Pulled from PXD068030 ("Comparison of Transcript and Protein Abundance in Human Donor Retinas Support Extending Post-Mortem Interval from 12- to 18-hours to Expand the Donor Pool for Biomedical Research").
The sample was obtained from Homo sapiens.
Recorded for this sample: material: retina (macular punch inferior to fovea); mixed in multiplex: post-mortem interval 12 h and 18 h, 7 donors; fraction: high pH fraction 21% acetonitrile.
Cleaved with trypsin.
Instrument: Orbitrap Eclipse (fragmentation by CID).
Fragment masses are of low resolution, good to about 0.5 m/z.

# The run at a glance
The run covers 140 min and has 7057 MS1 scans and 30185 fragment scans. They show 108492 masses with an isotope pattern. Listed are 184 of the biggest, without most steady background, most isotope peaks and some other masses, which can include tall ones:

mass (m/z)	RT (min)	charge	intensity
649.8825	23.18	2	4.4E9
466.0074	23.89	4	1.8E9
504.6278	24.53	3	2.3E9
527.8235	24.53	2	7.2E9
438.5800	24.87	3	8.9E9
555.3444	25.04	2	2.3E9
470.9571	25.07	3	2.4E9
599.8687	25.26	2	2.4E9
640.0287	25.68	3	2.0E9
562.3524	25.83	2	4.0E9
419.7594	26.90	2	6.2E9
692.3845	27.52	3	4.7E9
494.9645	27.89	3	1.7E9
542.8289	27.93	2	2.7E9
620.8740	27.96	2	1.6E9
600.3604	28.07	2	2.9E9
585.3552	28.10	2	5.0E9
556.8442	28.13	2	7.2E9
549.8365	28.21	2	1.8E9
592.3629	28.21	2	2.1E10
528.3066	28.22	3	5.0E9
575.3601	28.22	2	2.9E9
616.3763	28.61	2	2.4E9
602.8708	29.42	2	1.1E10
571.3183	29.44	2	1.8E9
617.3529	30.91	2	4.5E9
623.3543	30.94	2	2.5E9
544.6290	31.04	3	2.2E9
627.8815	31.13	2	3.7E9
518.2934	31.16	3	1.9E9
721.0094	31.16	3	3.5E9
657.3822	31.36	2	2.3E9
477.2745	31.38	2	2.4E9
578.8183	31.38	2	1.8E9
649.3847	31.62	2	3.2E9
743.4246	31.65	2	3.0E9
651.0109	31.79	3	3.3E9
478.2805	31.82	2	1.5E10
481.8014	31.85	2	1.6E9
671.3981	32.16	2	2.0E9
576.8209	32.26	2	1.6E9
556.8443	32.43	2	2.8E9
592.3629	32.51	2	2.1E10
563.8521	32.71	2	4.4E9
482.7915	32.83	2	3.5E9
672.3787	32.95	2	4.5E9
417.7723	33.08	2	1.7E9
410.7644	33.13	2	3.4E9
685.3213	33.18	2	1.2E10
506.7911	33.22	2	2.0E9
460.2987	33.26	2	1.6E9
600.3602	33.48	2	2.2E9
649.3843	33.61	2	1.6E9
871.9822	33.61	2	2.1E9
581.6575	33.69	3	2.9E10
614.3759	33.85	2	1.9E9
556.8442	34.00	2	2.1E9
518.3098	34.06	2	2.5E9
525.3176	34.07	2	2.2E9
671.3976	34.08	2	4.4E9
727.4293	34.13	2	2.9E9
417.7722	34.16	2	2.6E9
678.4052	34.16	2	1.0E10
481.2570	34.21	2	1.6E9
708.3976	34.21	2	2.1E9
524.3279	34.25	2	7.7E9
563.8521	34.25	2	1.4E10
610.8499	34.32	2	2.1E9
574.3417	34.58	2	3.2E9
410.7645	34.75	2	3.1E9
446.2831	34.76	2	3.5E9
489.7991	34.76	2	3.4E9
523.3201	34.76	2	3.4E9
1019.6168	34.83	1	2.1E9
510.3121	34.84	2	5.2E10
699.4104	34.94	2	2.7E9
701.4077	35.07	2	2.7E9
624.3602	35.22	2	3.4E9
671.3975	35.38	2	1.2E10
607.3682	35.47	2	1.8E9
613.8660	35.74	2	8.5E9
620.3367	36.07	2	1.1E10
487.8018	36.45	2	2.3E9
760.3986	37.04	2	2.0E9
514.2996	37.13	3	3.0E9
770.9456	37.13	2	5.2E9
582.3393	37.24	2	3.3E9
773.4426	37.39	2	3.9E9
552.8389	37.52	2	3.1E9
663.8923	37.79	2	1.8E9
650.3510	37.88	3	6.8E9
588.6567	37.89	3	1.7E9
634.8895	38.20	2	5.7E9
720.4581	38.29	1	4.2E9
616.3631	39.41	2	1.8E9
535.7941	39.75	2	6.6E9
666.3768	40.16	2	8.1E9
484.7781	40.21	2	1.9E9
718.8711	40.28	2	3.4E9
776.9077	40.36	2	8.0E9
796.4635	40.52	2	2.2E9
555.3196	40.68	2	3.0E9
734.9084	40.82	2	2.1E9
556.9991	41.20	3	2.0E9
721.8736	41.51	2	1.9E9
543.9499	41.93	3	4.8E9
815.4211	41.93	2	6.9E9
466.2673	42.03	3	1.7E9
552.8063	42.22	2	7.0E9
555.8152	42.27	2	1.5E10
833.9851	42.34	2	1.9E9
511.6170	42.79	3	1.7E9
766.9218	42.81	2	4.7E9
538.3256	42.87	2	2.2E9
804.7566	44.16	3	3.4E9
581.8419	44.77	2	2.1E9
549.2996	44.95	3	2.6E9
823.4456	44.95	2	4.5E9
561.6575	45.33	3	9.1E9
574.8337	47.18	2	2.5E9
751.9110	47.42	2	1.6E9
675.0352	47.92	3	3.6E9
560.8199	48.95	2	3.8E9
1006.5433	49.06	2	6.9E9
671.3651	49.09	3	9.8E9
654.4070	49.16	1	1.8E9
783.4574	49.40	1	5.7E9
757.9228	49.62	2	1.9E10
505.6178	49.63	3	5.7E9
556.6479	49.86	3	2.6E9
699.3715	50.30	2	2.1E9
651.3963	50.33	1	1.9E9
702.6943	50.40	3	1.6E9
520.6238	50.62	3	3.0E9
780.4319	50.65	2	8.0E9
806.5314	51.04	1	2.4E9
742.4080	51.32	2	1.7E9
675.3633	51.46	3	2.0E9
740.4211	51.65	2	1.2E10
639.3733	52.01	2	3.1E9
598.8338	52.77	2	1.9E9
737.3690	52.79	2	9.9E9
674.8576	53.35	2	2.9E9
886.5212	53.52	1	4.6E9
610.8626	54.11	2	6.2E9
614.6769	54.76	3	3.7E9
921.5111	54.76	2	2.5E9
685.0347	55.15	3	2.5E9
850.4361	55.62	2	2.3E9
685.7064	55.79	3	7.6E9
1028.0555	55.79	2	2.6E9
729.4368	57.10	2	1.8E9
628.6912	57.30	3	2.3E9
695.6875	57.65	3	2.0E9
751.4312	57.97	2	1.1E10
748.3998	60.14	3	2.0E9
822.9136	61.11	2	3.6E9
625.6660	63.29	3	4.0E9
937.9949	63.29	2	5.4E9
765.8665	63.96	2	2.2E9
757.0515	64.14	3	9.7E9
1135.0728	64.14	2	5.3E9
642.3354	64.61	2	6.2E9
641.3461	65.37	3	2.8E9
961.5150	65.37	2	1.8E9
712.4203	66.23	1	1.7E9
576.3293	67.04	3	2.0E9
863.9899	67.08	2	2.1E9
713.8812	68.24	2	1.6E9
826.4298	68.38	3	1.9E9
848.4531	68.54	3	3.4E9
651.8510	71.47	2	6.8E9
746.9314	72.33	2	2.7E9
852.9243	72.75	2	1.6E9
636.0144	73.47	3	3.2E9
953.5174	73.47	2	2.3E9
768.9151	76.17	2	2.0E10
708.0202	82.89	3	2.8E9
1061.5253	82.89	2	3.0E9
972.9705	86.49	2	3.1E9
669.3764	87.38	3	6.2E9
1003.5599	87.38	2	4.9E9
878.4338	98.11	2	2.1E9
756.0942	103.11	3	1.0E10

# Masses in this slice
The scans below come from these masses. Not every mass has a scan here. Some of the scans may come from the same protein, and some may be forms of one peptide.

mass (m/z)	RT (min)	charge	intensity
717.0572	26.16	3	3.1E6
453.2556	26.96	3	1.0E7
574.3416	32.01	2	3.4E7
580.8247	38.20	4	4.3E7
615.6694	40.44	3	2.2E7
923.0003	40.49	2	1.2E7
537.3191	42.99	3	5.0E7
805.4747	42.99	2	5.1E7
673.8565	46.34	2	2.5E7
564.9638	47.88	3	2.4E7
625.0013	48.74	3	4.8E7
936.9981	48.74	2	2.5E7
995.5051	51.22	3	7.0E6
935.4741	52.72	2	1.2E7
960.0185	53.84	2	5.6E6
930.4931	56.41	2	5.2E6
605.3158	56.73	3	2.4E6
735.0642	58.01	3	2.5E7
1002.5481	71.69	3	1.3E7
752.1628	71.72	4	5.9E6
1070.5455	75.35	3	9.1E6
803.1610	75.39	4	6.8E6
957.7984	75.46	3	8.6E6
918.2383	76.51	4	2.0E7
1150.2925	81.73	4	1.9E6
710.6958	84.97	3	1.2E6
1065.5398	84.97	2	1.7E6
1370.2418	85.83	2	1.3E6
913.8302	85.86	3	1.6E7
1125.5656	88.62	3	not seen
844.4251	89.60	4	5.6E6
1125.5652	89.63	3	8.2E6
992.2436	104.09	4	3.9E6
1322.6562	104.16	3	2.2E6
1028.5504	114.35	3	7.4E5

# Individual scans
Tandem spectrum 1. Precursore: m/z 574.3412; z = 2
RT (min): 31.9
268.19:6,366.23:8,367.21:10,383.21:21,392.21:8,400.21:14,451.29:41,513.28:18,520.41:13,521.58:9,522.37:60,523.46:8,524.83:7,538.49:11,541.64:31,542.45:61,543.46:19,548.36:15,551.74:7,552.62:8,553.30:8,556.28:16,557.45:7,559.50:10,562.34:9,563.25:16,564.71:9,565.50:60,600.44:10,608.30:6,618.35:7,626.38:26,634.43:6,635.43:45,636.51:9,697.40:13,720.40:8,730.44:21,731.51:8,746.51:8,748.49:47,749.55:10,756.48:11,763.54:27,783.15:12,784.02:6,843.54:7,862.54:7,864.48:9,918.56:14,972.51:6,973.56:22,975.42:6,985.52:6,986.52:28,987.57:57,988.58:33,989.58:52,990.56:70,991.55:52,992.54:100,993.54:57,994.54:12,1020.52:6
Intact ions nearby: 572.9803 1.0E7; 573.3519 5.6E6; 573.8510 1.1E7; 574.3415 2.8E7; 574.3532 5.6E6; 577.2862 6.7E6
Identified fragments: {"400.21": "y3 +PQR", "513.28": "y4 +L", "600.44": "y5 +S", "756.48": "y7 +GV", "392.21": "b1 +(tmtpro)-S", "548.36": "b3 +GV", "635.43": "b4 +S", "748.49": "b5 +L", "973.56": "b7 +PQ", "383.21": "y3-NH3", "618.35": "b4-NH3", "730.44": "b5-H2O", "520.41": "a3", "720.40": "a5", "565.50": "p-H2O^2", "636.51": "b4 13C", "731.51": "b5-H2O 13C", "749.55": "b5 13C"}
Leading candidate: (tmtpro)-SGVSLPQR
P(correct): 0.99
Source protein: Protein AHNAK2 (AHNAK2, Q8IVF2)

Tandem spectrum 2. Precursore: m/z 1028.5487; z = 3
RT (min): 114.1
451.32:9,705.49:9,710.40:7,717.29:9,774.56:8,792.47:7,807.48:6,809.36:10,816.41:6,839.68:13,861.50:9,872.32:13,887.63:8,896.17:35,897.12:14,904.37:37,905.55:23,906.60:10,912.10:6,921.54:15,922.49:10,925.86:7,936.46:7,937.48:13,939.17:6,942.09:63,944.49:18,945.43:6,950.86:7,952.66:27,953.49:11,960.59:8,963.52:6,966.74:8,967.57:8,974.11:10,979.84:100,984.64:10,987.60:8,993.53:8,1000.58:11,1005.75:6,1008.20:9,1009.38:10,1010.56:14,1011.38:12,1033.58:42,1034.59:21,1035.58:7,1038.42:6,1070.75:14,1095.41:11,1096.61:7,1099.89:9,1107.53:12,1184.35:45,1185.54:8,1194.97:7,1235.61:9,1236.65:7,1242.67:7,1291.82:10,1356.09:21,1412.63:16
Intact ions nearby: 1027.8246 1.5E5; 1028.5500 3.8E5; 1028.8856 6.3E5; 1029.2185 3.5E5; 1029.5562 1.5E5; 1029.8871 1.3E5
Identified fragments: {"717.29": "y6", "816.41": "y7 +V", "944.49": "y8 +Q", "1242.67": "y11 +QAV", "705.49": "b4", "792.47": "b5 +S", "1033.58": "b7 +IQ", "807.48": "b13^2", "872.32": "b14^2 +E", "921.54": "b15^2 +V", "1070.75": "b18^2 +QAV", "1184.35": "b20^2 +QV", "1356.09": "b23^2 +DVE", "1412.63": "b24^2 +L", "774.56": "b5-H2O", "887.63": "b6-H2O", "945.43": "y8 13C", "1034.59": "b7 13C"}
Leading candidate: (tmtpro)-ATDLSIQPPSADLEVQAVQVDVELLE
P(correct): 0.90
Source protein: Protein AHNAK2 (AHNAK2, Q8IVF2)

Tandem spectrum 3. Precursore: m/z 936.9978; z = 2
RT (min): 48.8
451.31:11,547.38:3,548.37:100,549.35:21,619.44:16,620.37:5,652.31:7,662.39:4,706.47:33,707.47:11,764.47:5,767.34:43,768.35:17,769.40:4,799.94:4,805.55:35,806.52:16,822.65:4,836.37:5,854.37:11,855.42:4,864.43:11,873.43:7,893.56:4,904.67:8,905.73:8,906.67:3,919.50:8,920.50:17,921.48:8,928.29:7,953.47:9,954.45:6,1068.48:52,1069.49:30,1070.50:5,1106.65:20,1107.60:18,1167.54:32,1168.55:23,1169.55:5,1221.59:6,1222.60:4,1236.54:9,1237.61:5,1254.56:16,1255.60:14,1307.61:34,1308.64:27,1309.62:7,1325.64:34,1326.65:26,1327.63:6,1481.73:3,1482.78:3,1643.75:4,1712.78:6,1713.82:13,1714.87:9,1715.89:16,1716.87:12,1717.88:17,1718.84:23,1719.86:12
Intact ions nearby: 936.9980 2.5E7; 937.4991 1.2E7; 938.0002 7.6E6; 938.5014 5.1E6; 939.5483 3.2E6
Identified fragments: {"451.31": "y1 +K(tmtpro)", "548.37": "y2 +P", "619.44": "y3 +A", "706.47": "y4 +S", "805.55": "y5 +V", "920.50": "y6 +D", "1106.65": "y8 +SV", "1221.59": "y9 +D", "1481.73": "y11 +ME", "652.31": "b3 +(tmtpro)-SME", "767.34": "b4 +D", "854.37": "b5 +S", "953.47": "b6 +V", "1068.48": "b7 +D", "1167.54": "b8 +V", "1254.56": "b9 +S", "1325.64": "b10 +A", "836.37": "b5-H2O", "1236.54": "b9-H2O", "1307.61": "b10-H2O", "549.35": "y2 13C", "620.37": "y3 13C", "707.47": "y4 13C", "768.35": "b4 13C", "806.52": "y5 13C", "855.42": "b5 13C", "921.48": "y6 13C", "954.45": "b6 13C", "1069.49": "b7 13C", "1168.55": "b8 13C", "1222.60": "y9 13C", "1237.61": "b9-H2O 13C", "1255.60": "b9 13C", "1308.64": "b10-H2O 13C", "1326.65": "b10 13C", "1482.78": "y11 13C"}
Leading candidate: (tmtpro)-SMEDSVDVSAPK(tmtpro)
P(correct): 0.99
Source protein: Protein AHNAK2 (AHNAK2, Q8IVF2)

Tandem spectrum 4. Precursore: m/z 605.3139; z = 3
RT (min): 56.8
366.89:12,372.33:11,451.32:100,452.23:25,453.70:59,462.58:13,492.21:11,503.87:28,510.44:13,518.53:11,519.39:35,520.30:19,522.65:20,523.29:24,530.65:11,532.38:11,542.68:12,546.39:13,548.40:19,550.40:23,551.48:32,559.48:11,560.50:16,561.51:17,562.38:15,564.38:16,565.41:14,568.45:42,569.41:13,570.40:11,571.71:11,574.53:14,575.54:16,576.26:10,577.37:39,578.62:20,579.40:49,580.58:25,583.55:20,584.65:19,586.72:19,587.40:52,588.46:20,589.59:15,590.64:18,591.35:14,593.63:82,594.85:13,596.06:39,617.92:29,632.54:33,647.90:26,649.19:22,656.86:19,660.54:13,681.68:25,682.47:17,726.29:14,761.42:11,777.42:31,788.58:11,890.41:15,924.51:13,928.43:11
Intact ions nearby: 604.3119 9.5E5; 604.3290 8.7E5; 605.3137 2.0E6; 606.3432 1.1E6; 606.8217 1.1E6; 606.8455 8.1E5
Identified fragments: {"649.19": "y5", "777.42": "y6 +Q", "890.41": "y7 +L", "532.38": "b2 +(tmtpro)-NL", "660.54": "b3 +Q", "761.42": "b4 +T", "924.51": "b5 +Y", "519.39": "b6^2 +L", "583.55": "b7^2 +Q", "647.90": "b8^2 +E", "632.54": "a3"}
Leading candidate: (tmtpro)-NLQTYLQEEDTR
P(correct): 0.99
Source protein: Nipped-B-like protein (NIPBL, Q6KC79)

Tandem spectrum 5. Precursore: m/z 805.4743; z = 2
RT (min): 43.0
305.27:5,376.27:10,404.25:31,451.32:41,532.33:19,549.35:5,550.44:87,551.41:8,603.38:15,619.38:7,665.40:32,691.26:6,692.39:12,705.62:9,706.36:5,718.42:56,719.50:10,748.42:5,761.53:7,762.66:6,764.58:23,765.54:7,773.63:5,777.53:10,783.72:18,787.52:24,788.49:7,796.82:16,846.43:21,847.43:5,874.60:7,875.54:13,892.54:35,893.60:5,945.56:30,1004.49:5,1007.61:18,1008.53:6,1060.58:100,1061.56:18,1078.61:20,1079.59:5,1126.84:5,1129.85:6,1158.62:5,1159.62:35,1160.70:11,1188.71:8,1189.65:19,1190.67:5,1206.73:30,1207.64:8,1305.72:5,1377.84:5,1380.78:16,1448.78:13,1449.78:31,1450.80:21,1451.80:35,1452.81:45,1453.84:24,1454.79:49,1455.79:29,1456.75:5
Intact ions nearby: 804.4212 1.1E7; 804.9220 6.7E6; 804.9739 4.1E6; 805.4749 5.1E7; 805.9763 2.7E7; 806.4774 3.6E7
Identified fragments: {"451.32": "y1 +K(tmtpro)", "550.44": "y2 +V", "665.40": "y3 +D", "764.58": "y4 +V", "892.54": "y5 +Q", "1007.61": "y6 +D", "1078.61": "y7 +A", "1206.73": "y8 +Q", "404.25": "b1 +(tmtpro)-V", "532.33": "b2 +Q", "603.38": "b3 +A", "718.42": "b4 +D", "846.43": "b5 +Q", "945.56": "b6 +V", "1060.58": "b7 +D", "1159.62": "b8 +V", "874.60": "y5-H2O", "875.54": "y5-NH3", "1188.71": "y8-H2O", "1189.65": "y8-NH3", "376.27": "a1", "551.41": "y2 13C", "719.50": "b4 13C", "765.54": "y4 13C", "847.43": "b5 13C", "893.60": "y5 13C", "1008.53": "y6 13C", "1079.59": "y7 13C", "1160.70": "b8 13C", "1190.67": "y8-NH3 13C", "1207.64": "y8 13C"}
Leading candidate: (tmtpro)-VQADQVDVK(tmtpro)
P(correct): 0.99
Source protein: Protein AHNAK2 (AHNAK2, Q8IVF2)

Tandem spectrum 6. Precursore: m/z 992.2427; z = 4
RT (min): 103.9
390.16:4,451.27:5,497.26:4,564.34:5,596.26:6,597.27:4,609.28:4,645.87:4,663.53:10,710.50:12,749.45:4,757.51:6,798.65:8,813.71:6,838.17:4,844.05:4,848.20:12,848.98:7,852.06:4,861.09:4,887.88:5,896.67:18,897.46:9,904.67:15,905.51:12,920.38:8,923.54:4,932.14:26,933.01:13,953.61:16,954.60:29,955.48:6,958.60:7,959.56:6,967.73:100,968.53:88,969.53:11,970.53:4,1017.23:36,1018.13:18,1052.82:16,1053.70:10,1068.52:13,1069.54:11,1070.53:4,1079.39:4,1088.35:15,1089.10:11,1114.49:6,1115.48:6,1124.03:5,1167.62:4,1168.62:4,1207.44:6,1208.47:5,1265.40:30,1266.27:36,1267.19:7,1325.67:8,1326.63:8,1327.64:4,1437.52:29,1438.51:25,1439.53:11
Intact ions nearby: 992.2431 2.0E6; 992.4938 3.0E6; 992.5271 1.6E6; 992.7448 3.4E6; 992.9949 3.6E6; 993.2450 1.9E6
Identified fragments: {"390.16": "y3 +SQR", "1325.67": "y11", "663.53": "y11^2", "1052.82": "y18^2", "1088.35": "y19^2 +A", "1265.40": "y22^2 +PWA", "920.38": "b6", "1207.44": "b9 +SAE", "1437.52": "b11 +TE", "896.67": "b14^2 +PWA", "932.14": "b15^2 +A", "967.73": "y16^2 or b16^2", "1017.23": "y17^2 or b17^2", "1208.47": "b9 13C", "1326.63": "y11 13C", "1438.51": "b11 13C"}
Leading candidate: (tmtpro)-DEQDGASAETEPWAAAVPPEWVPIIQQDIQSQR
P(correct): 0.90
Source protein: Large proline-rich protein BAG6 (BAG6, P46379)

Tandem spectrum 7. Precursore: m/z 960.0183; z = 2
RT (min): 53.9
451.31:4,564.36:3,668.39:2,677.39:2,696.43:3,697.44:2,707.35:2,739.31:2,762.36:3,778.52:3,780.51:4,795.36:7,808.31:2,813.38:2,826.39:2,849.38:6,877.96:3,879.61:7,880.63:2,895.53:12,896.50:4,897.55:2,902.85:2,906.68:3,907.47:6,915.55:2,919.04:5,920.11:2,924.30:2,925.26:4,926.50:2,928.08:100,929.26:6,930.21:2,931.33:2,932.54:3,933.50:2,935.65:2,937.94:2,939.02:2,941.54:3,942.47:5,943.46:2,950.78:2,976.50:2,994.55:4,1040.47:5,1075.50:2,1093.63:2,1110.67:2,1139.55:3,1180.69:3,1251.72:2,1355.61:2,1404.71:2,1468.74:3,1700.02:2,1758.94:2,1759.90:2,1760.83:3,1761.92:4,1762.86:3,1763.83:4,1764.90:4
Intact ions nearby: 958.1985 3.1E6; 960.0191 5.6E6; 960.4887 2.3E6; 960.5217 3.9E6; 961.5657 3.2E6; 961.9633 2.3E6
Identified fragments: {"451.31": "y1 +K(tmtpro)", "564.36": "y2 +L", "780.51": "y4 +SE", "879.61": "y5 +V", "994.55": "y6 +D", "1180.69": "y8 +SV", "1251.72": "y9 +A", "668.39": "b3 +(tmtpro)-SM(ox)E", "739.31": "b4 +A", "826.39": "b5 +S", "1040.47": "b7 +VD", "1139.55": "b8 +V", "1355.61": "b10 +SE", "1468.74": "b11 +L", "808.31": "b5-H2O", "907.47": "b6-H2O", "880.63": "y5 13C"}
Leading candidate: (tmtpro)-SM(ox)EASVDVSELK(tmtpro)
P(correct): 0.99
Source protein: Protein AHNAK2 (AHNAK2, Q8IVF2)

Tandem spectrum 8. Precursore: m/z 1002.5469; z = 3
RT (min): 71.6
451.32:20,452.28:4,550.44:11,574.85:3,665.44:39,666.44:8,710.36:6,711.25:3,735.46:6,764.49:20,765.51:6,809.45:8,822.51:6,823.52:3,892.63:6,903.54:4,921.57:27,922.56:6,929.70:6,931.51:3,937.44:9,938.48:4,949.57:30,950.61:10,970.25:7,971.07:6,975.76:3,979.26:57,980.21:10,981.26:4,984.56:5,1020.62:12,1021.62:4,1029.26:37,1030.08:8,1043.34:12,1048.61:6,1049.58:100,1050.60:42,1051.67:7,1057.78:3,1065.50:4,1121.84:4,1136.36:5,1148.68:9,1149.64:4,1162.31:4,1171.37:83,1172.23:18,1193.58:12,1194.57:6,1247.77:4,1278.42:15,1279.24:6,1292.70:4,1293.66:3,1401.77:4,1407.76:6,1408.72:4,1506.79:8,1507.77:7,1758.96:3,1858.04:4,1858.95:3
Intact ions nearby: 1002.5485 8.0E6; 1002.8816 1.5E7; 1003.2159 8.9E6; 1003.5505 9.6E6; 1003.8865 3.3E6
Identified fragments: {"451.32": "y1 +K(tmtpro)", "550.44": "y2 +V", "665.44": "y3 +D", "764.49": "y4 +V", "892.63": "y5 +Q", "949.57": "y6 +G", "1020.62": "y7 +A", "1148.68": "y8 +Q", "574.85": "y8^2", "1247.77": "y9 +V", "979.26": "y16^2", "1043.34": "y17^2 +Q", "1136.36": "y19^2 +SV", "735.46": "b4", "822.51": "b5 +S", "921.57": "b6 +V", "1049.58": "b7 +Q", "1401.77": "b11", "1758.96": "b14 +DLE", "1858.04": "b15 +V", "929.70": "b15^2", "1029.26": "b17^2 +QA", "1057.78": "b18^2 +G", "1121.84": "b19^2 +Q", "1171.37": "b20^2 +V", "1278.42": "b22^2 +DV", "931.51": "y6-H2O", "903.54": "b6-H2O", "984.56": "b16-H2O^2", "1048.61": "b18-H2O^2", "1162.31": "b20-H2O^2", "452.28": "y1 13C", "666.44": "y3 13C", "765.51": "y4 13C", "823.52": "b5 13C", "922.56": "b6 13C", "950.61": "y6 13C", "1050.60": "b7 13C", "1149.64": "y8 13C", "1858.95": "b15 13C"}
Leading candidate: (tmtpro)-TTDLSVQPPSADLEVQAGQVDVK(tmtpro)
P(correct): 0.99
Source protein: Protein AHNAK2 (AHNAK2, Q8IVF2)

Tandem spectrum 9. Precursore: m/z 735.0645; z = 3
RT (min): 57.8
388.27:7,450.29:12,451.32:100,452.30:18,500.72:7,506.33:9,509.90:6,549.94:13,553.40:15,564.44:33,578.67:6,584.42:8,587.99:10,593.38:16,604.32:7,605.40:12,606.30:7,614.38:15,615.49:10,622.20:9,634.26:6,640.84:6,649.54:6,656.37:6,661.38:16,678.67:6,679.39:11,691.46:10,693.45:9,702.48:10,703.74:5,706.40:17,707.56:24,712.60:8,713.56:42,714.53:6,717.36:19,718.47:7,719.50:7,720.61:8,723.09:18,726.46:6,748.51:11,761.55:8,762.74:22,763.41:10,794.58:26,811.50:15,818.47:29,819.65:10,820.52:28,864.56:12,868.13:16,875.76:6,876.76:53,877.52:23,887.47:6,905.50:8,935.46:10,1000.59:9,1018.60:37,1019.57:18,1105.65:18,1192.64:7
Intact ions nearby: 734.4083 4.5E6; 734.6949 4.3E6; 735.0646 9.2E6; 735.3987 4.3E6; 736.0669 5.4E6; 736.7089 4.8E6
Identified fragments: {"451.32": "y1 +K(tmtpro)", "564.44": "y2 +L", "679.39": "y3 +D", "864.56": "y5 +QG", "506.33": "y6^2 +M(ox)", "549.94": "y7^2 +S", "593.38": "y8^2 +S", "693.45": "y10^2 +SL", "604.32": "b3 +(tmtpro)-VEA", "818.47": "b5 +DV", "905.50": "b6 +S", "1018.60": "b7 +L", "509.90": "b7^2", "1105.65": "b8 +S", "553.40": "b8^2", "1192.64": "b9 +S", "820.52": "b13^2", "876.76": "b14^2 +L", "640.84": "y9-H2O^2", "887.47": "b6-H2O", "1000.59": "b7-H2O", "500.72": "b7-H2O^2", "587.99": "b9-H2O^2", "811.50": "b13-H2O^2", "868.13": "b14-H2O^2", "691.46": "a4", "661.38": "b10-H2O^2 or y3-H2O", "452.30": "y1 13C", "819.65": "b5 13C", "1019.57": "b7 13C"}
Leading candidate: (tmtpro)-VEADVSLSSM(ox)QGDLK(tmtpro)
P(correct): 0.99
Source protein: Protein AHNAK2 (AHNAK2, Q8IVF2)

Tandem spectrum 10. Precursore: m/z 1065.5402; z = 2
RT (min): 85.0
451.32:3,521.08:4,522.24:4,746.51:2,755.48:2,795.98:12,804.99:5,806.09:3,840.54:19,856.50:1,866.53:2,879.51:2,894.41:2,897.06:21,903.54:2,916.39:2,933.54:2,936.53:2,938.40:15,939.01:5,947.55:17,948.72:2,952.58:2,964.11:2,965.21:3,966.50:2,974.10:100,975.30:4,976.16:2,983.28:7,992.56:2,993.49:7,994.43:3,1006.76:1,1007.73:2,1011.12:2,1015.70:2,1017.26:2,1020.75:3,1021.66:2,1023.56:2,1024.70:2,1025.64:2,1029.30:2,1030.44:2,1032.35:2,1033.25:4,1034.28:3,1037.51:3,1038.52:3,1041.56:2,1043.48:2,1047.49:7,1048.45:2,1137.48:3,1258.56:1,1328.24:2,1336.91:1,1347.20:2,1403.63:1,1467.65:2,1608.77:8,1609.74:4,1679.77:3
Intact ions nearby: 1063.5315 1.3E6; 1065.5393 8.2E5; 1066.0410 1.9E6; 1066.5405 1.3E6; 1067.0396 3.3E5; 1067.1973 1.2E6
Identified fragments: {"451.32": "y4", "1137.48": "y11", "894.41": "b6", "993.49": "b7 +V", "1608.77": "b13", "1679.77": "b14 +A", "994.43": "b7 13C", "1609.74": "b13 13C"}
Leading candidate: (tmtpro)-SM(ox)QGGLVGNDETVALTAF
P(correct): 0.90
Source protein: Complement C4-A (C4A, P0C0L4) (or a close relative)

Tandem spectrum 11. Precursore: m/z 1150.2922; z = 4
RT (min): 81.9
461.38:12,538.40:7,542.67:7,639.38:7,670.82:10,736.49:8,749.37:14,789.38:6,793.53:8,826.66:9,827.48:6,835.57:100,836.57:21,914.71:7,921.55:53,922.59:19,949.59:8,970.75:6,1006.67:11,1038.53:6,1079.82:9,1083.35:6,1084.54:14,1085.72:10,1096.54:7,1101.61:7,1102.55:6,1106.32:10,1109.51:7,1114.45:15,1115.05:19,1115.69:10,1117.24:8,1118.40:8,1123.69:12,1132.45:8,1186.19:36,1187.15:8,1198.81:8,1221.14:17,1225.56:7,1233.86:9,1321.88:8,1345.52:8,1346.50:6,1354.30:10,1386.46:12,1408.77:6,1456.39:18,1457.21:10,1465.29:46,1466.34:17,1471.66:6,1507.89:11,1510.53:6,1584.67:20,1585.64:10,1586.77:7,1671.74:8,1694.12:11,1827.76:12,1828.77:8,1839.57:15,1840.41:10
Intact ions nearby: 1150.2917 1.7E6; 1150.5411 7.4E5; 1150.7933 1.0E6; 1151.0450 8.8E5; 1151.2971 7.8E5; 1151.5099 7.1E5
Identified fragments: {"538.40": "y2 +SK(tmtpro)", "639.38": "y3 +T", "921.55": "y6 +PGQ", "1084.54": "y7 +Y", "835.57": "y12^2", "949.59": "y14^2 +DI", "1006.67": "y15^2 +N", "1114.45": "y17^2 +SE", "1221.14": "y19^2 +NV", "1321.88": "y21^2 +NS", "1386.46": "y22^2 +E", "1507.89": "y25^2 +SGV", "1096.54": "b7", "1225.56": "b8 +E", "670.82": "b9^2 +D", "1471.66": "b10 +M", "1584.67": "b11 +I", "1671.74": "b12 +S", "1827.76": "b14 +GV", "1186.19": "b19^2", "1465.29": "b24^2", "1694.12": "b28^2", "1839.57": "b30^2 +QY", "749.37": "y4-H2O", "1456.39": "b24-H2O^2", "461.38": "y6^2 or b2-H2O", "922.59": "y6 13C", "1085.72": "y7 13C", "1585.64": "b11 13C", "1828.77": "b14 13C"}
Leading candidate: (tmtpro)-SSDMDQQEDMISGVENSNVSENDIPFNVQYPGQTSK(tmtpro)
P(correct): 0.90
Source protein: Nipped-B-like protein (NIPBL, Q6KC79)

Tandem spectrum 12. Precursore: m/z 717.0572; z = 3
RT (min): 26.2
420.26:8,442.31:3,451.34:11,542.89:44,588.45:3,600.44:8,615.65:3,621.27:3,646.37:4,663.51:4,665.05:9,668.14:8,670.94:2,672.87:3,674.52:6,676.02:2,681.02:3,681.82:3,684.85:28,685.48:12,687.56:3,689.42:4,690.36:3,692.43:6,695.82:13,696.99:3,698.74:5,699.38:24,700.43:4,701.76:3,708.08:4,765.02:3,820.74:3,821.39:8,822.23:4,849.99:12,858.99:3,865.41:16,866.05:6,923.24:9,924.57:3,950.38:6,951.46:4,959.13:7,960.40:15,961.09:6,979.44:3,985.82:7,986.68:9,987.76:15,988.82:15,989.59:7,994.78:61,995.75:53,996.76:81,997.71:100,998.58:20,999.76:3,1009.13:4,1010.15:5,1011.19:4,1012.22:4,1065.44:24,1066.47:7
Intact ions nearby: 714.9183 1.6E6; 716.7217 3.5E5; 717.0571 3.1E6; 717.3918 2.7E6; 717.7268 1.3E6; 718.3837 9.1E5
Identified fragments: {"451.34": "y1 +K(tmtpro)", "997.71": "y3 +NK(tmtpro)", "542.89": "y4^2 +S", "600.44": "y5^2 +D", "665.05": "y6^2 +E", "765.02": "y8^2 +AE", "865.41": "y10^2 +SN", "420.26": "b1 +(tmtpro)-D", "621.27": "b3 +SN", "692.43": "b4 +A", "821.39": "b5 +E", "950.38": "b6 +E", "1065.44": "b7 +D", "849.99": "b10^2 +SNK(tmtpro)", "822.23": "b5 13C", "951.46": "b6 13C", "998.58": "y3 13C", "1066.47": "b7 13C"}
Leading candidate: (tmtpro)-DSNAEEDSNK(tmtpro)K(tmtpro)
P(correct): 0.99
Source protein: Nipped-B-like protein (NIPBL, Q6KC79)

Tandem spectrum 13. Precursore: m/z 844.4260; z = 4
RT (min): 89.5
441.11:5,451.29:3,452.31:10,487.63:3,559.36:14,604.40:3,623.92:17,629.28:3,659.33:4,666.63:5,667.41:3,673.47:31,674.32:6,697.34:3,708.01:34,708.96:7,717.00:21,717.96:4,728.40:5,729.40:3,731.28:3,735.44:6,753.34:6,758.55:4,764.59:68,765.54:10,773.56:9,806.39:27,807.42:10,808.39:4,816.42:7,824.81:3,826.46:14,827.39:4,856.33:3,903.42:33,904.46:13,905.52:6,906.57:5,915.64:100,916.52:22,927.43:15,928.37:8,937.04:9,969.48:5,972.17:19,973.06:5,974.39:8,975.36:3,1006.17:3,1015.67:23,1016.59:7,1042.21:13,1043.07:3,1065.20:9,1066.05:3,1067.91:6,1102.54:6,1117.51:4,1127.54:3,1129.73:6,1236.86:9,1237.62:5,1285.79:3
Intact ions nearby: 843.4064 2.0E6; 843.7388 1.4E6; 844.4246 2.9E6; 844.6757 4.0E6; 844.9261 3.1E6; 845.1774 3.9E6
Identified fragments: {"974.39": "y10", "1102.54": "y11 +Q", "915.64": "y18^2", "972.17": "y19^2 +L", "1015.67": "y20^2 +S", "1065.20": "y21^2 +V", "1129.73": "y22^2 +E", "604.40": "b3 +(tmtpro)-AEV", "735.44": "b4 +M", "1117.51": "b8", "559.36": "b8^2", "623.92": "b9^2 +E", "673.47": "b10^2 +V", "717.00": "b11^2 +S", "731.28": "y7-H2O", "452.31": "y9^2 or b6^2", "773.56": "b12^2 or y15^2", "806.39": "y8 or b5", "903.42": "y9 or b6", "1236.86": "y24^2 or b21^2", "975.36": "y10 13C"}
Leading candidate: (tmtpro)-AEVMAPDVEVSLPSVETDVQAPGSMLDGAR
P(correct): 0.90
Source protein: Protein AHNAK2 (AHNAK2, Q8IVF2)

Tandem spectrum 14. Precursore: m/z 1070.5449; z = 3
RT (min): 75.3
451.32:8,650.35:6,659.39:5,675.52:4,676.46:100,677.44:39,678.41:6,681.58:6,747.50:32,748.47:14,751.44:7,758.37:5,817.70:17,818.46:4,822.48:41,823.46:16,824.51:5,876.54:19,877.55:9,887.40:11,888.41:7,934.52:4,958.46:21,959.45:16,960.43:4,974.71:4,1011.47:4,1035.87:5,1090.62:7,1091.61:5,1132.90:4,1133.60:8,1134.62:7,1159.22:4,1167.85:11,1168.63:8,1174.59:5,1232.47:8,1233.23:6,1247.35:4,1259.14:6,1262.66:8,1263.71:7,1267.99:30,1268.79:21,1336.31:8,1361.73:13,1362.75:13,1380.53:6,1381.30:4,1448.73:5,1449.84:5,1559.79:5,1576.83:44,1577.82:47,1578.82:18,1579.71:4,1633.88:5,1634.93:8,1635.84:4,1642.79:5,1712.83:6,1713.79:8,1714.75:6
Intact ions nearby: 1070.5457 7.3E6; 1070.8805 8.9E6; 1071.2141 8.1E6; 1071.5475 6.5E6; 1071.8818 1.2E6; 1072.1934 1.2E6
Identified fragments: {"451.32": "y1 +K(tmtpro)", "676.46": "y4 +PGA", "747.50": "y5 +A", "876.54": "y6 +E", "1090.62": "y8 +DV", "1633.88": "y13", "817.70": "y13^2", "974.71": "y16^2 +VSQ", "650.35": "b3 +(tmtpro)-MDV", "751.44": "b4 +T", "822.48": "b5 +A", "1133.60": "b8 +PDV", "1262.66": "b9 +E", "1361.73": "b10 +V", "1448.73": "b11 +S", "1576.83": "b12 +Q", "1167.85": "b19^2", "1267.99": "b21^2 +EA", "659.39": "y4-NH3", "1559.79": "b12-NH3", "677.44": "y4 13C", "748.47": "y5 13C", "823.46": "b5 13C", "877.55": "y6 13C", "1091.61": "y8 13C", "1134.62": "b8 13C", "1263.71": "b9 13C", "1362.75": "b10 13C", "1577.82": "b12 13C"}
Leading candidate: (tmtpro)-MDVTAPDVEVSQPSMEVDVEAPGAK(tmtpro)
P(correct): 0.99
Source protein: Protein AHNAK2 (AHNAK2, Q8IVF2)

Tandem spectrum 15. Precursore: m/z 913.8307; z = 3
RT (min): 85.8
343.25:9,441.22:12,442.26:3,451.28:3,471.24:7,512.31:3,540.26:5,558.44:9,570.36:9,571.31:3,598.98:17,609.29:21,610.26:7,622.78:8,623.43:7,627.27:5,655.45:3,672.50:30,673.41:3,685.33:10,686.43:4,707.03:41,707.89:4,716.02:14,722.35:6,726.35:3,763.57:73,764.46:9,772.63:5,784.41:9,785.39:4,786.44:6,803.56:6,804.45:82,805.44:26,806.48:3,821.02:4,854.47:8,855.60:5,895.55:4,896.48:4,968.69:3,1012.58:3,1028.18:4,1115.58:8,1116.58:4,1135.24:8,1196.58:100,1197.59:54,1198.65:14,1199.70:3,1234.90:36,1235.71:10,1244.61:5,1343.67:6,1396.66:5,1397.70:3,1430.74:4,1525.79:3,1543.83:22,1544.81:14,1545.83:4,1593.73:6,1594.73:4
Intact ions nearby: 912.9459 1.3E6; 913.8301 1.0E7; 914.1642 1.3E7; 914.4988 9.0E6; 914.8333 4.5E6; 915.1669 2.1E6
Identified fragments: {"343.25": "y3 +APR", "471.24": "y4 +Q", "570.36": "y5 +V", "685.33": "y6 +D", "784.41": "y7 +V", "1012.58": "y9 +VE", "1196.58": "y11 +PS", "598.98": "y11^2", "655.45": "y12^2 +L", "1396.66": "y13 +S", "968.69": "y18^2", "804.45": "b5", "1115.58": "b8 +PDV", "558.44": "b8^2", "1244.61": "b9 +E", "622.78": "b9^2", "1343.67": "b10 +V", "672.50": "b10^2", "1430.74": "b11 +S", "716.02": "b11^2", "1543.83": "b12 +L", "772.63": "b12^2", "821.02": "b13^2 +P", "1028.18": "b17^2", "1135.24": "b19^2 +DV", "1234.90": "b21^2 +QA", "896.48": "y8-NH3", "786.44": "b5-H2O", "707.03": "b11-H2O^2", "1525.79": "b12-H2O", "763.57": "b12-H2O^2", "571.31": "y5 13C", "686.43": "y6 13C", "785.39": "y7 13C", "805.44": "b5 13C", "1116.58": "b8 13C", "1197.59": "y11 13C", "1397.70": "y13 13C", "1544.81": "b12 13C"}
Leading candidate: (tmtpro)-AEVTVPDVEVSLPSVEVDVQAPR
P(correct): 0.99
Source protein: Protein AHNAK2 (AHNAK2, Q8IVF2)

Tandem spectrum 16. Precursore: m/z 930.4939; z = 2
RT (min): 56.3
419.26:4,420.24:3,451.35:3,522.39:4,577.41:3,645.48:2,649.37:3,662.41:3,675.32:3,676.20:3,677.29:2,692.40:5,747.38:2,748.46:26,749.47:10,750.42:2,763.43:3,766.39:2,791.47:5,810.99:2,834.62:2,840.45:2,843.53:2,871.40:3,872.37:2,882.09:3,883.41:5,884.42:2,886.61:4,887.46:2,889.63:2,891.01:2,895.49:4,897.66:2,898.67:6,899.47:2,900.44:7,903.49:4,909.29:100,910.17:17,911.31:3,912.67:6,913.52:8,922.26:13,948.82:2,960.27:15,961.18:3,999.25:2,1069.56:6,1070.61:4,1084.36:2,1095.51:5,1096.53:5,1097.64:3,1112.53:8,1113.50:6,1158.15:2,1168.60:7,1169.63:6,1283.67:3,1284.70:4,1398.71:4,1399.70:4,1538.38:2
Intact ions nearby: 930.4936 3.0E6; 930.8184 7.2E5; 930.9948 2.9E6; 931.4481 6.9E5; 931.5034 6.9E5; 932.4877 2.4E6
Identified fragments: -
Leading candidate: unidentified

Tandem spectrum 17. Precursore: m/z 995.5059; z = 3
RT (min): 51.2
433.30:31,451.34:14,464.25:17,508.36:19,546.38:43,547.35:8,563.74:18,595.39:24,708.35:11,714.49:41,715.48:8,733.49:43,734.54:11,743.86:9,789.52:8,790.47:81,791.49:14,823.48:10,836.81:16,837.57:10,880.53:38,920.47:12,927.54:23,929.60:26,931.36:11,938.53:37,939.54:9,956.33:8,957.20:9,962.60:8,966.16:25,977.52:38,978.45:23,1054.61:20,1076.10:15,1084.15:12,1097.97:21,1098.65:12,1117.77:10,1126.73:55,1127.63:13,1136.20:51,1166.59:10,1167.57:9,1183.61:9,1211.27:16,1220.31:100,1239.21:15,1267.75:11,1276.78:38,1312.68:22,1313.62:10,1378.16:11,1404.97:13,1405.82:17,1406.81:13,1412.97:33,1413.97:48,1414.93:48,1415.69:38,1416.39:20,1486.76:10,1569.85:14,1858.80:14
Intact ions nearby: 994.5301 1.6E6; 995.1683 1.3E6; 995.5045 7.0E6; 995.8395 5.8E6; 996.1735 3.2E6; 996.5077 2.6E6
Identified fragments: {"451.34": "y1 +K(tmtpro)", "508.36": "y2 +G", "733.49": "y4 +PQ", "790.47": "y5 +G", "927.54": "y6 +H", "464.25": "y6^2", "708.35": "y11^2", "1486.76": "y12 +A", "743.86": "y12^2", "836.81": "y13^2 +W", "966.16": "y15^2 +EE", "1136.20": "y18^2 +PQD", "1220.31": "y20^2 +PA", "1276.78": "y21^2 +L", "433.30": "b1 +(tmtpro)-Q", "546.38": "b2 +L", "714.49": "b4 +PA", "1054.61": "b7 +PQD", "1183.61": "b8 +E", "1312.68": "b9 +E", "1569.85": "b11 +WA", "1858.80": "b14 +SSD", "1097.97": "b17^2 +AQH", "1239.21": "b20^2 +GPQ", "1211.27": "y20-H2O^2", "956.33": "b15-H2O^2", "1117.77": "b18-H2O^2", "1126.73": "y8 or b18^2", "1267.75": "b21^2 or y21-H2O^2", "547.35": "b2 13C", "734.54": "y4 13C", "791.49": "y5 13C", "1313.62": "b9 13C"}
Leading candidate: (tmtpro)-QLPAPQDEEWASSDAQHGPQGK(tmtpro)
P(correct): 0.99
Source protein: Protein AHNAK2 (AHNAK2, Q8IVF2)

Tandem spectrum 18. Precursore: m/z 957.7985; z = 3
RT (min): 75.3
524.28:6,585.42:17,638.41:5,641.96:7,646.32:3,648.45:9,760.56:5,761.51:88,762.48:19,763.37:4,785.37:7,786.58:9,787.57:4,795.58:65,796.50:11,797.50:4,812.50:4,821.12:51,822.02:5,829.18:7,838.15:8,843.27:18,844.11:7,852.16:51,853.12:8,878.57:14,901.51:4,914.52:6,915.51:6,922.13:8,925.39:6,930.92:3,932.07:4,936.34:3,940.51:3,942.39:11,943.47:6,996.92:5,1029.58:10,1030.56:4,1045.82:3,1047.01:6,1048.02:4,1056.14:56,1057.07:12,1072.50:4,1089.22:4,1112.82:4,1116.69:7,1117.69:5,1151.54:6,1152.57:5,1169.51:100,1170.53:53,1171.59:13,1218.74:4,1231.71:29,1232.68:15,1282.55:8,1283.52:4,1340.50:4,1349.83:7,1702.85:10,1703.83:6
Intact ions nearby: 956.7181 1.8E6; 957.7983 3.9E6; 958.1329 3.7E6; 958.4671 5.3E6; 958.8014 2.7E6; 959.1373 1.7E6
Identified fragments: {"524.28": "y4", "638.41": "y5 +N", "785.37": "y6 +F", "1072.50": "y9 +DGD", "1169.51": "y10 +P", "585.42": "y10^2", "1282.55": "y11 +I", "641.96": "y11^2", "821.12": "y14^2 +PNM(ox)", "878.57": "y15^2 +D", "922.13": "y16^2 +S", "1056.14": "y19^2 +PGN", "648.45": "b3 +(tmtpro)-TLE", "761.51": "b4 +I", "915.51": "b6 +PG", "1029.58": "b7 +N", "1116.69": "b8 +S", "1231.71": "b9 +D", "795.58": "b12^2 +PNM(ox)", "1702.85": "b13 +I", "852.16": "b13^2", "940.51": "y8-NH3", "1151.54": "y10-H2O", "1047.01": "y19-H2O^2", "786.58": "b12-H2O^2", "762.48": "b4 13C", "1030.56": "b7 13C", "1170.53": "y10 13C", "1232.68": "b9 13C", "1283.52": "y11 13C", "1703.83": "b13 13C"}
Leading candidate: (tmtpro)-TLEIPGNSDPNM(ox)IPDGDFNSYVR
P(correct): 0.99
Source protein: Complement C4-A (C4A, P0C0L4) (or a close relative)

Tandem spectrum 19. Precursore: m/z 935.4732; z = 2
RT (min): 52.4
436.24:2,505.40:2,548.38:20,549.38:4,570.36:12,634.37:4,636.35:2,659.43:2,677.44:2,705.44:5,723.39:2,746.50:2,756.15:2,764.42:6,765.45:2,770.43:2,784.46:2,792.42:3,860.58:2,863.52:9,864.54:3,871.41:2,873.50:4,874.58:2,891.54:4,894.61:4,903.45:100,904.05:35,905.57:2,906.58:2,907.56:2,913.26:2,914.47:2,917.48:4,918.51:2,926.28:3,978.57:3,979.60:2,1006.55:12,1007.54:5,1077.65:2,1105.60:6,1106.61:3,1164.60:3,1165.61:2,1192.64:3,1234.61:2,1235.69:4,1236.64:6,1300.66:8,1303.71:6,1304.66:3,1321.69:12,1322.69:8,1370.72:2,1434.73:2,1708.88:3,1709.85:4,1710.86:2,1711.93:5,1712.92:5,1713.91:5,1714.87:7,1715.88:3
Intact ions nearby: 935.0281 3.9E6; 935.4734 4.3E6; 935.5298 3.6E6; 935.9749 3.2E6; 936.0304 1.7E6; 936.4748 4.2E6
Identified fragments: {"570.36": "y5", "784.46": "y7 +VD", "1234.61": "y11", "1434.73": "y13 +SL", "436.24": "b1 +(tmtpro)-M", "636.35": "b3 +SL", "723.39": "b4 +S", "1300.66": "b9", "705.44": "b4-H2O", "792.42": "b5-H2O"}
Leading candidate: (tmtpro)-MSLSSM(ox)EVDVQAPR
P(correct): 0.85
Other contenders: (tmtpro)-MLSSSM(ox)EVDVQAPR (confidence 0.05)
Two adjacent residues could be the other way round.
Source protein: Protein AHNAK2 (AHNAK2, Q8IVF2)

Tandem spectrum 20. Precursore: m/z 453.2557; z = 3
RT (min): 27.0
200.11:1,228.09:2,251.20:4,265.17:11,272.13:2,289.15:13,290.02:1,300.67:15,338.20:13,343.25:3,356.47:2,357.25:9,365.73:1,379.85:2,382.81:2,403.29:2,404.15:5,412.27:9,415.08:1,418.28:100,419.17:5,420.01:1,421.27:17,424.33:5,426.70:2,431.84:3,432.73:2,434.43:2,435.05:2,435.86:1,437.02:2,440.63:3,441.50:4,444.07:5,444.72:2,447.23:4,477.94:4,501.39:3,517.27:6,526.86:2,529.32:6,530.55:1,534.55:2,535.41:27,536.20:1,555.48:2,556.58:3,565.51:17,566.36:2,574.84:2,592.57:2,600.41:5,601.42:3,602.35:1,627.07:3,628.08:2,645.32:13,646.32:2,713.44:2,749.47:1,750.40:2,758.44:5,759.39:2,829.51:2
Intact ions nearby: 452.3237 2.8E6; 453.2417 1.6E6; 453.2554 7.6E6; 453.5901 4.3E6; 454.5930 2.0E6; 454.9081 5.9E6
Identified fragments: {"289.15": "y2 +NR", "404.15": "y3 +N(deam)", "517.27": "y4 +L", "645.32": "y5 +Q", "758.44": "y6 +L", "379.85": "y6^2", "829.51": "y7 +A", "529.32": "b2 +(tmtpro)-SH", "265.17": "b2^2", "600.41": "b3 +A", "300.67": "b3^2", "713.44": "b4 +L", "357.25": "b4^2", "421.27": "b5^2 +Q", "477.94": "b6^2 +L", "535.41": "b7^2 +N(deam)", "272.13": "y2-NH3", "412.27": "b5-H2O^2", "501.39": "a2", "646.32": "y5 13C", "759.39": "y6 13C"}
Leading candidate: (tmtpro)-SHALQLN(deam)NR
P(correct): 0.95
Source protein: Complement C4-A (C4A, P0C0L4) (or a close relative)

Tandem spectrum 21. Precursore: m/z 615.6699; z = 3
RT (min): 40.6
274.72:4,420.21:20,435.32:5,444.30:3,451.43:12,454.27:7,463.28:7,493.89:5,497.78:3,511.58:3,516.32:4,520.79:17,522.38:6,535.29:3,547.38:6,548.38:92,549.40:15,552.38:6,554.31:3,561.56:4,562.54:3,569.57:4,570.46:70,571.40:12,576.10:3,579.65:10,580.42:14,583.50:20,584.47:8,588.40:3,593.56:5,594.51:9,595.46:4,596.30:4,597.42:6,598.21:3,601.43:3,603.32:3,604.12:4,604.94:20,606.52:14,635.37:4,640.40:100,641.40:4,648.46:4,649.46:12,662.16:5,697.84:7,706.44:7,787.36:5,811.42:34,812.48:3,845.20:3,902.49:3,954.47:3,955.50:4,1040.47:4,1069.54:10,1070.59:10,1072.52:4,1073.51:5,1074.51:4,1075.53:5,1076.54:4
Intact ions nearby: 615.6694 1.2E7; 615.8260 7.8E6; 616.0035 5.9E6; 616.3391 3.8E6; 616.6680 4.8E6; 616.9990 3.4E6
Identified fragments: {"451.43": "y1 +K(tmtpro)", "548.38": "y2 +P", "706.44": "y4 +SA", "1040.47": "b7", "520.79": "b7^2", "570.46": "b8^2 +V", "649.46": "b10^2 +SA", "601.43": "y3-H2O", "580.42": "y9-H2O^2", "604.94": "b9-H2O^2", "640.40": "a3 or b10-H2O^2", "549.40": "y2 13C"}
Leading candidate: (tmtpro)-SM(ox)EASVDVSAPK(tmtpro)
P(correct): 0.90
Source protein: Protein AHNAK2 (AHNAK2, Q8IVF2)

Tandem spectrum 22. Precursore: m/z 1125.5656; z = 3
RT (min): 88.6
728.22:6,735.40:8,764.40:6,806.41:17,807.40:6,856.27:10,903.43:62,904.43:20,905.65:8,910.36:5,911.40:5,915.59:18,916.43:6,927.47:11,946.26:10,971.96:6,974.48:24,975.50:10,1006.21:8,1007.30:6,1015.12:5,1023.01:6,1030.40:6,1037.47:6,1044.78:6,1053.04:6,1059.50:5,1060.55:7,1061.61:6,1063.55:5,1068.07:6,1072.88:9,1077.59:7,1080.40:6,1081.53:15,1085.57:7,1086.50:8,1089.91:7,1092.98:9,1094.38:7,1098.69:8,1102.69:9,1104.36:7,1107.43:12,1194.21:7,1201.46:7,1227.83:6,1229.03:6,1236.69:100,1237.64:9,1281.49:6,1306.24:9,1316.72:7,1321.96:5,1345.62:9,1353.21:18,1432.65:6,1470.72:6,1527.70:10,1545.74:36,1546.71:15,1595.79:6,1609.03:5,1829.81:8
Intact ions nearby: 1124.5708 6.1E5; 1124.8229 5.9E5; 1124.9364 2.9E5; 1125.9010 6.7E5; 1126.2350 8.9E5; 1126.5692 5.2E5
Same neutral mass as scan 13, at another charge. Recurring here: scan 13's b4, y10, y11, y18^2 and y19^2.
Identified fragments: {"903.43": "y9", "974.48": "y10 +A", "1102.69": "y11 +Q", "1316.72": "y13 +DV", "1829.81": "y18", "915.59": "y18^2", "971.96": "y19^2 +L", "735.40": "b4", "1345.62": "b10", "1432.65": "b11 +S", "1545.74": "b12 +L", "1085.57": "y11-NH3", "806.41": "y8 or b5", "1236.69": "y24^2 or b21^2", "1527.70": "b27-H2O^2 or b12-H2O", "904.43": "y9 13C", "975.50": "y10 13C"}
Leading candidate: (tmtpro)-AEVMAPDVEVSLPSVETDVQAPGSMLDGAR
P(correct): 0.90
Source protein: Protein AHNAK2 (AHNAK2, Q8IVF2)

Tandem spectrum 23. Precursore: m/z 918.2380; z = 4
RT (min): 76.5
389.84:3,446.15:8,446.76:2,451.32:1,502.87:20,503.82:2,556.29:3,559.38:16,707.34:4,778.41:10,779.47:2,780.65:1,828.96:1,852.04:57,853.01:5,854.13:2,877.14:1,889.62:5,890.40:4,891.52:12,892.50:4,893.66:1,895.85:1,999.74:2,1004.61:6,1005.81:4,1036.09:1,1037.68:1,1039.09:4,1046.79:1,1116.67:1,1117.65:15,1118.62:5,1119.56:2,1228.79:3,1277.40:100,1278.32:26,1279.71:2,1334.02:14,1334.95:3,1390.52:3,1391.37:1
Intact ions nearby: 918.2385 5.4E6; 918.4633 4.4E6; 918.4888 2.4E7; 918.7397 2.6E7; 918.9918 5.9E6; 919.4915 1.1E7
Identified fragments: {"556.29": "y5", "1277.40": "y21^2", "852.04": "y21^3", "1334.02": "y22^2 +I", "889.62": "y22^3", "1390.52": "y23^2 +I", "707.34": "b4", "778.41": "b5 +A", "389.84": "b5^2", "891.52": "b6 +L", "446.15": "b6^2", "1004.61": "b7 +I", "502.87": "b7^2", "1117.65": "b8 +I", "559.38": "b8^2", "779.47": "b5 13C", "892.50": "b6 13C", "1118.62": "b8 13C"}
Leading candidate: (tmtpro)-SGEEALIIPPDAVAVDC(cam)K(tmtpro)DPDDVVPVGQR
P(correct): 0.90
Source protein: Integral membrane protein 2B (ITM2B, Q9Y287)

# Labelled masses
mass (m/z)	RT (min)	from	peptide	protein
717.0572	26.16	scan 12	(tmtpro)-DSNAEEDSNK(tmtpro)K(tmtpro)	NIPBL
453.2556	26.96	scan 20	(tmtpro)-SHALQLN(deam)NR	C4A (or a close relative)
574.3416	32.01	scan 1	(tmtpro)-SGVSLPQR	AHNAK2
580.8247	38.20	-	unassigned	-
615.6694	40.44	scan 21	(tmtpro)-SM(ox)EASVDVSAPK(tmtpro)	AHNAK2
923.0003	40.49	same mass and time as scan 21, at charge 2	(tmtpro)-SM(ox)EASVDVSAPK(tmtpro)	AHNAK2
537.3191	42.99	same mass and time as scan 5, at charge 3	(tmtpro)-VQADQVDVK(tmtpro)	AHNAK2
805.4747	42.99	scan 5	(tmtpro)-VQADQVDVK(tmtpro)	AHNAK2
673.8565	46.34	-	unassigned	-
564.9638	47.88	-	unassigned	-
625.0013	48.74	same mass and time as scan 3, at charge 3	(tmtpro)-SMEDSVDVSAPK(tmtpro)	AHNAK2
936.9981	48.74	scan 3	(tmtpro)-SMEDSVDVSAPK(tmtpro)	AHNAK2
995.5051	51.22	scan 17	(tmtpro)-QLPAPQDEEWASSDAQHGPQGK(tmtpro)	AHNAK2
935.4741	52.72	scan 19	(tmtpro)-MSLSSM(ox)EVDVQAPR	AHNAK2
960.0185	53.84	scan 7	(tmtpro)-SM(ox)EASVDVSELK(tmtpro)	AHNAK2
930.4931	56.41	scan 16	unassigned	-
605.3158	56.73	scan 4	(tmtpro)-NLQTYLQEEDTR	NIPBL
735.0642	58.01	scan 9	(tmtpro)-VEADVSLSSM(ox)QGDLK(tmtpro)	AHNAK2
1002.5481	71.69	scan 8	(tmtpro)-TTDLSVQPPSADLEVQAGQVDVK(tmtpro)	AHNAK2
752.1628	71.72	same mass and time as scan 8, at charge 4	(tmtpro)-TTDLSVQPPSADLEVQAGQVDVK(tmtpro)	AHNAK2
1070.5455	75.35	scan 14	(tmtpro)-MDVTAPDVEVSQPSMEVDVEAPGAK(tmtpro)	AHNAK2
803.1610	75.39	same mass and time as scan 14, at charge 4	(tmtpro)-MDVTAPDVEVSQPSMEVDVEAPGAK(tmtpro)	AHNAK2
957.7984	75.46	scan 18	(tmtpro)-TLEIPGNSDPNM(ox)IPDGDFNSYVR	C4A (or a close relative)
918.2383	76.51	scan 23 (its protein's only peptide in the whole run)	(tmtpro)-SGEEALIIPPDAVAVDC(cam)K(tmtpro)DPDDVVPVGQR	ITM2B (rests on one peptide)
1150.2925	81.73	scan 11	(tmtpro)-SSDMDQQEDMISGVENSNVSENDIPFNVQYPGQTSK(tmtpro)	NIPBL
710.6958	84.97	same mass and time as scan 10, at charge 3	(tmtpro)-SM(ox)QGGLVGNDETVALTAF	C4A (or a close relative)
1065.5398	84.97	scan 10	(tmtpro)-SM(ox)QGGLVGNDETVALTAF	C4A (or a close relative)
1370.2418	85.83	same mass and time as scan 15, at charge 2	(tmtpro)-AEVTVPDVEVSLPSVEVDVQAPR	AHNAK2
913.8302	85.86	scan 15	(tmtpro)-AEVTVPDVEVSLPSVEVDVQAPR	AHNAK2
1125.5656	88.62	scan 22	(tmtpro)-AEVMAPDVEVSLPSVETDVQAPGSMLDGAR	AHNAK2
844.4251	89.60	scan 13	(tmtpro)-AEVMAPDVEVSLPSVETDVQAPGSMLDGAR	AHNAK2
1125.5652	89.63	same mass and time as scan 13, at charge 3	(tmtpro)-AEVMAPDVEVSLPSVETDVQAPGSMLDGAR	AHNAK2
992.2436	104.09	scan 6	(tmtpro)-DEQDGASAETEPWAAAVPPEWVPIIQQDIQSQR	BAG6
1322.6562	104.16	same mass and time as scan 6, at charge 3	(tmtpro)-DEQDGASAETEPWAAAVPPEWVPIIQQDIQSQR	BAG6
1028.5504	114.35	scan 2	(tmtpro)-ATDLSIQPPSADLEVQAVQVDVELLE	AHNAK2

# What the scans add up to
- Scans 1, 2, 3, 5, 7, 8, 9, 13, 14, 15, 17, 19, 21 and 22: 13 peptides of Protein AHNAK2 (AHNAK2, Q8IVF2). These scans cover residues 193-214, 693-704, 794-807, 851-877, 1057-1065, 2363-2385, 3260-3284, 3425-3447, 3518-3543, 4151-4162, 4580-4609 and 5036-5043 of its 5795 residues.
- Scans 4, 11 and 12: 3 peptides of Nipped-B-like protein (NIPBL, Q6KC79). These scans cover residues 367-402, 1510-1520 and 2236-2247 of its 2804 residues.
- Scans 10, 18 and 20: 3 peptides of Complement C4-A (C4A, P0C0L4). These scans cover residues 957-979, 1127-1144 and 1341-1349 of its 1744 residues. Each could also come from a close relative.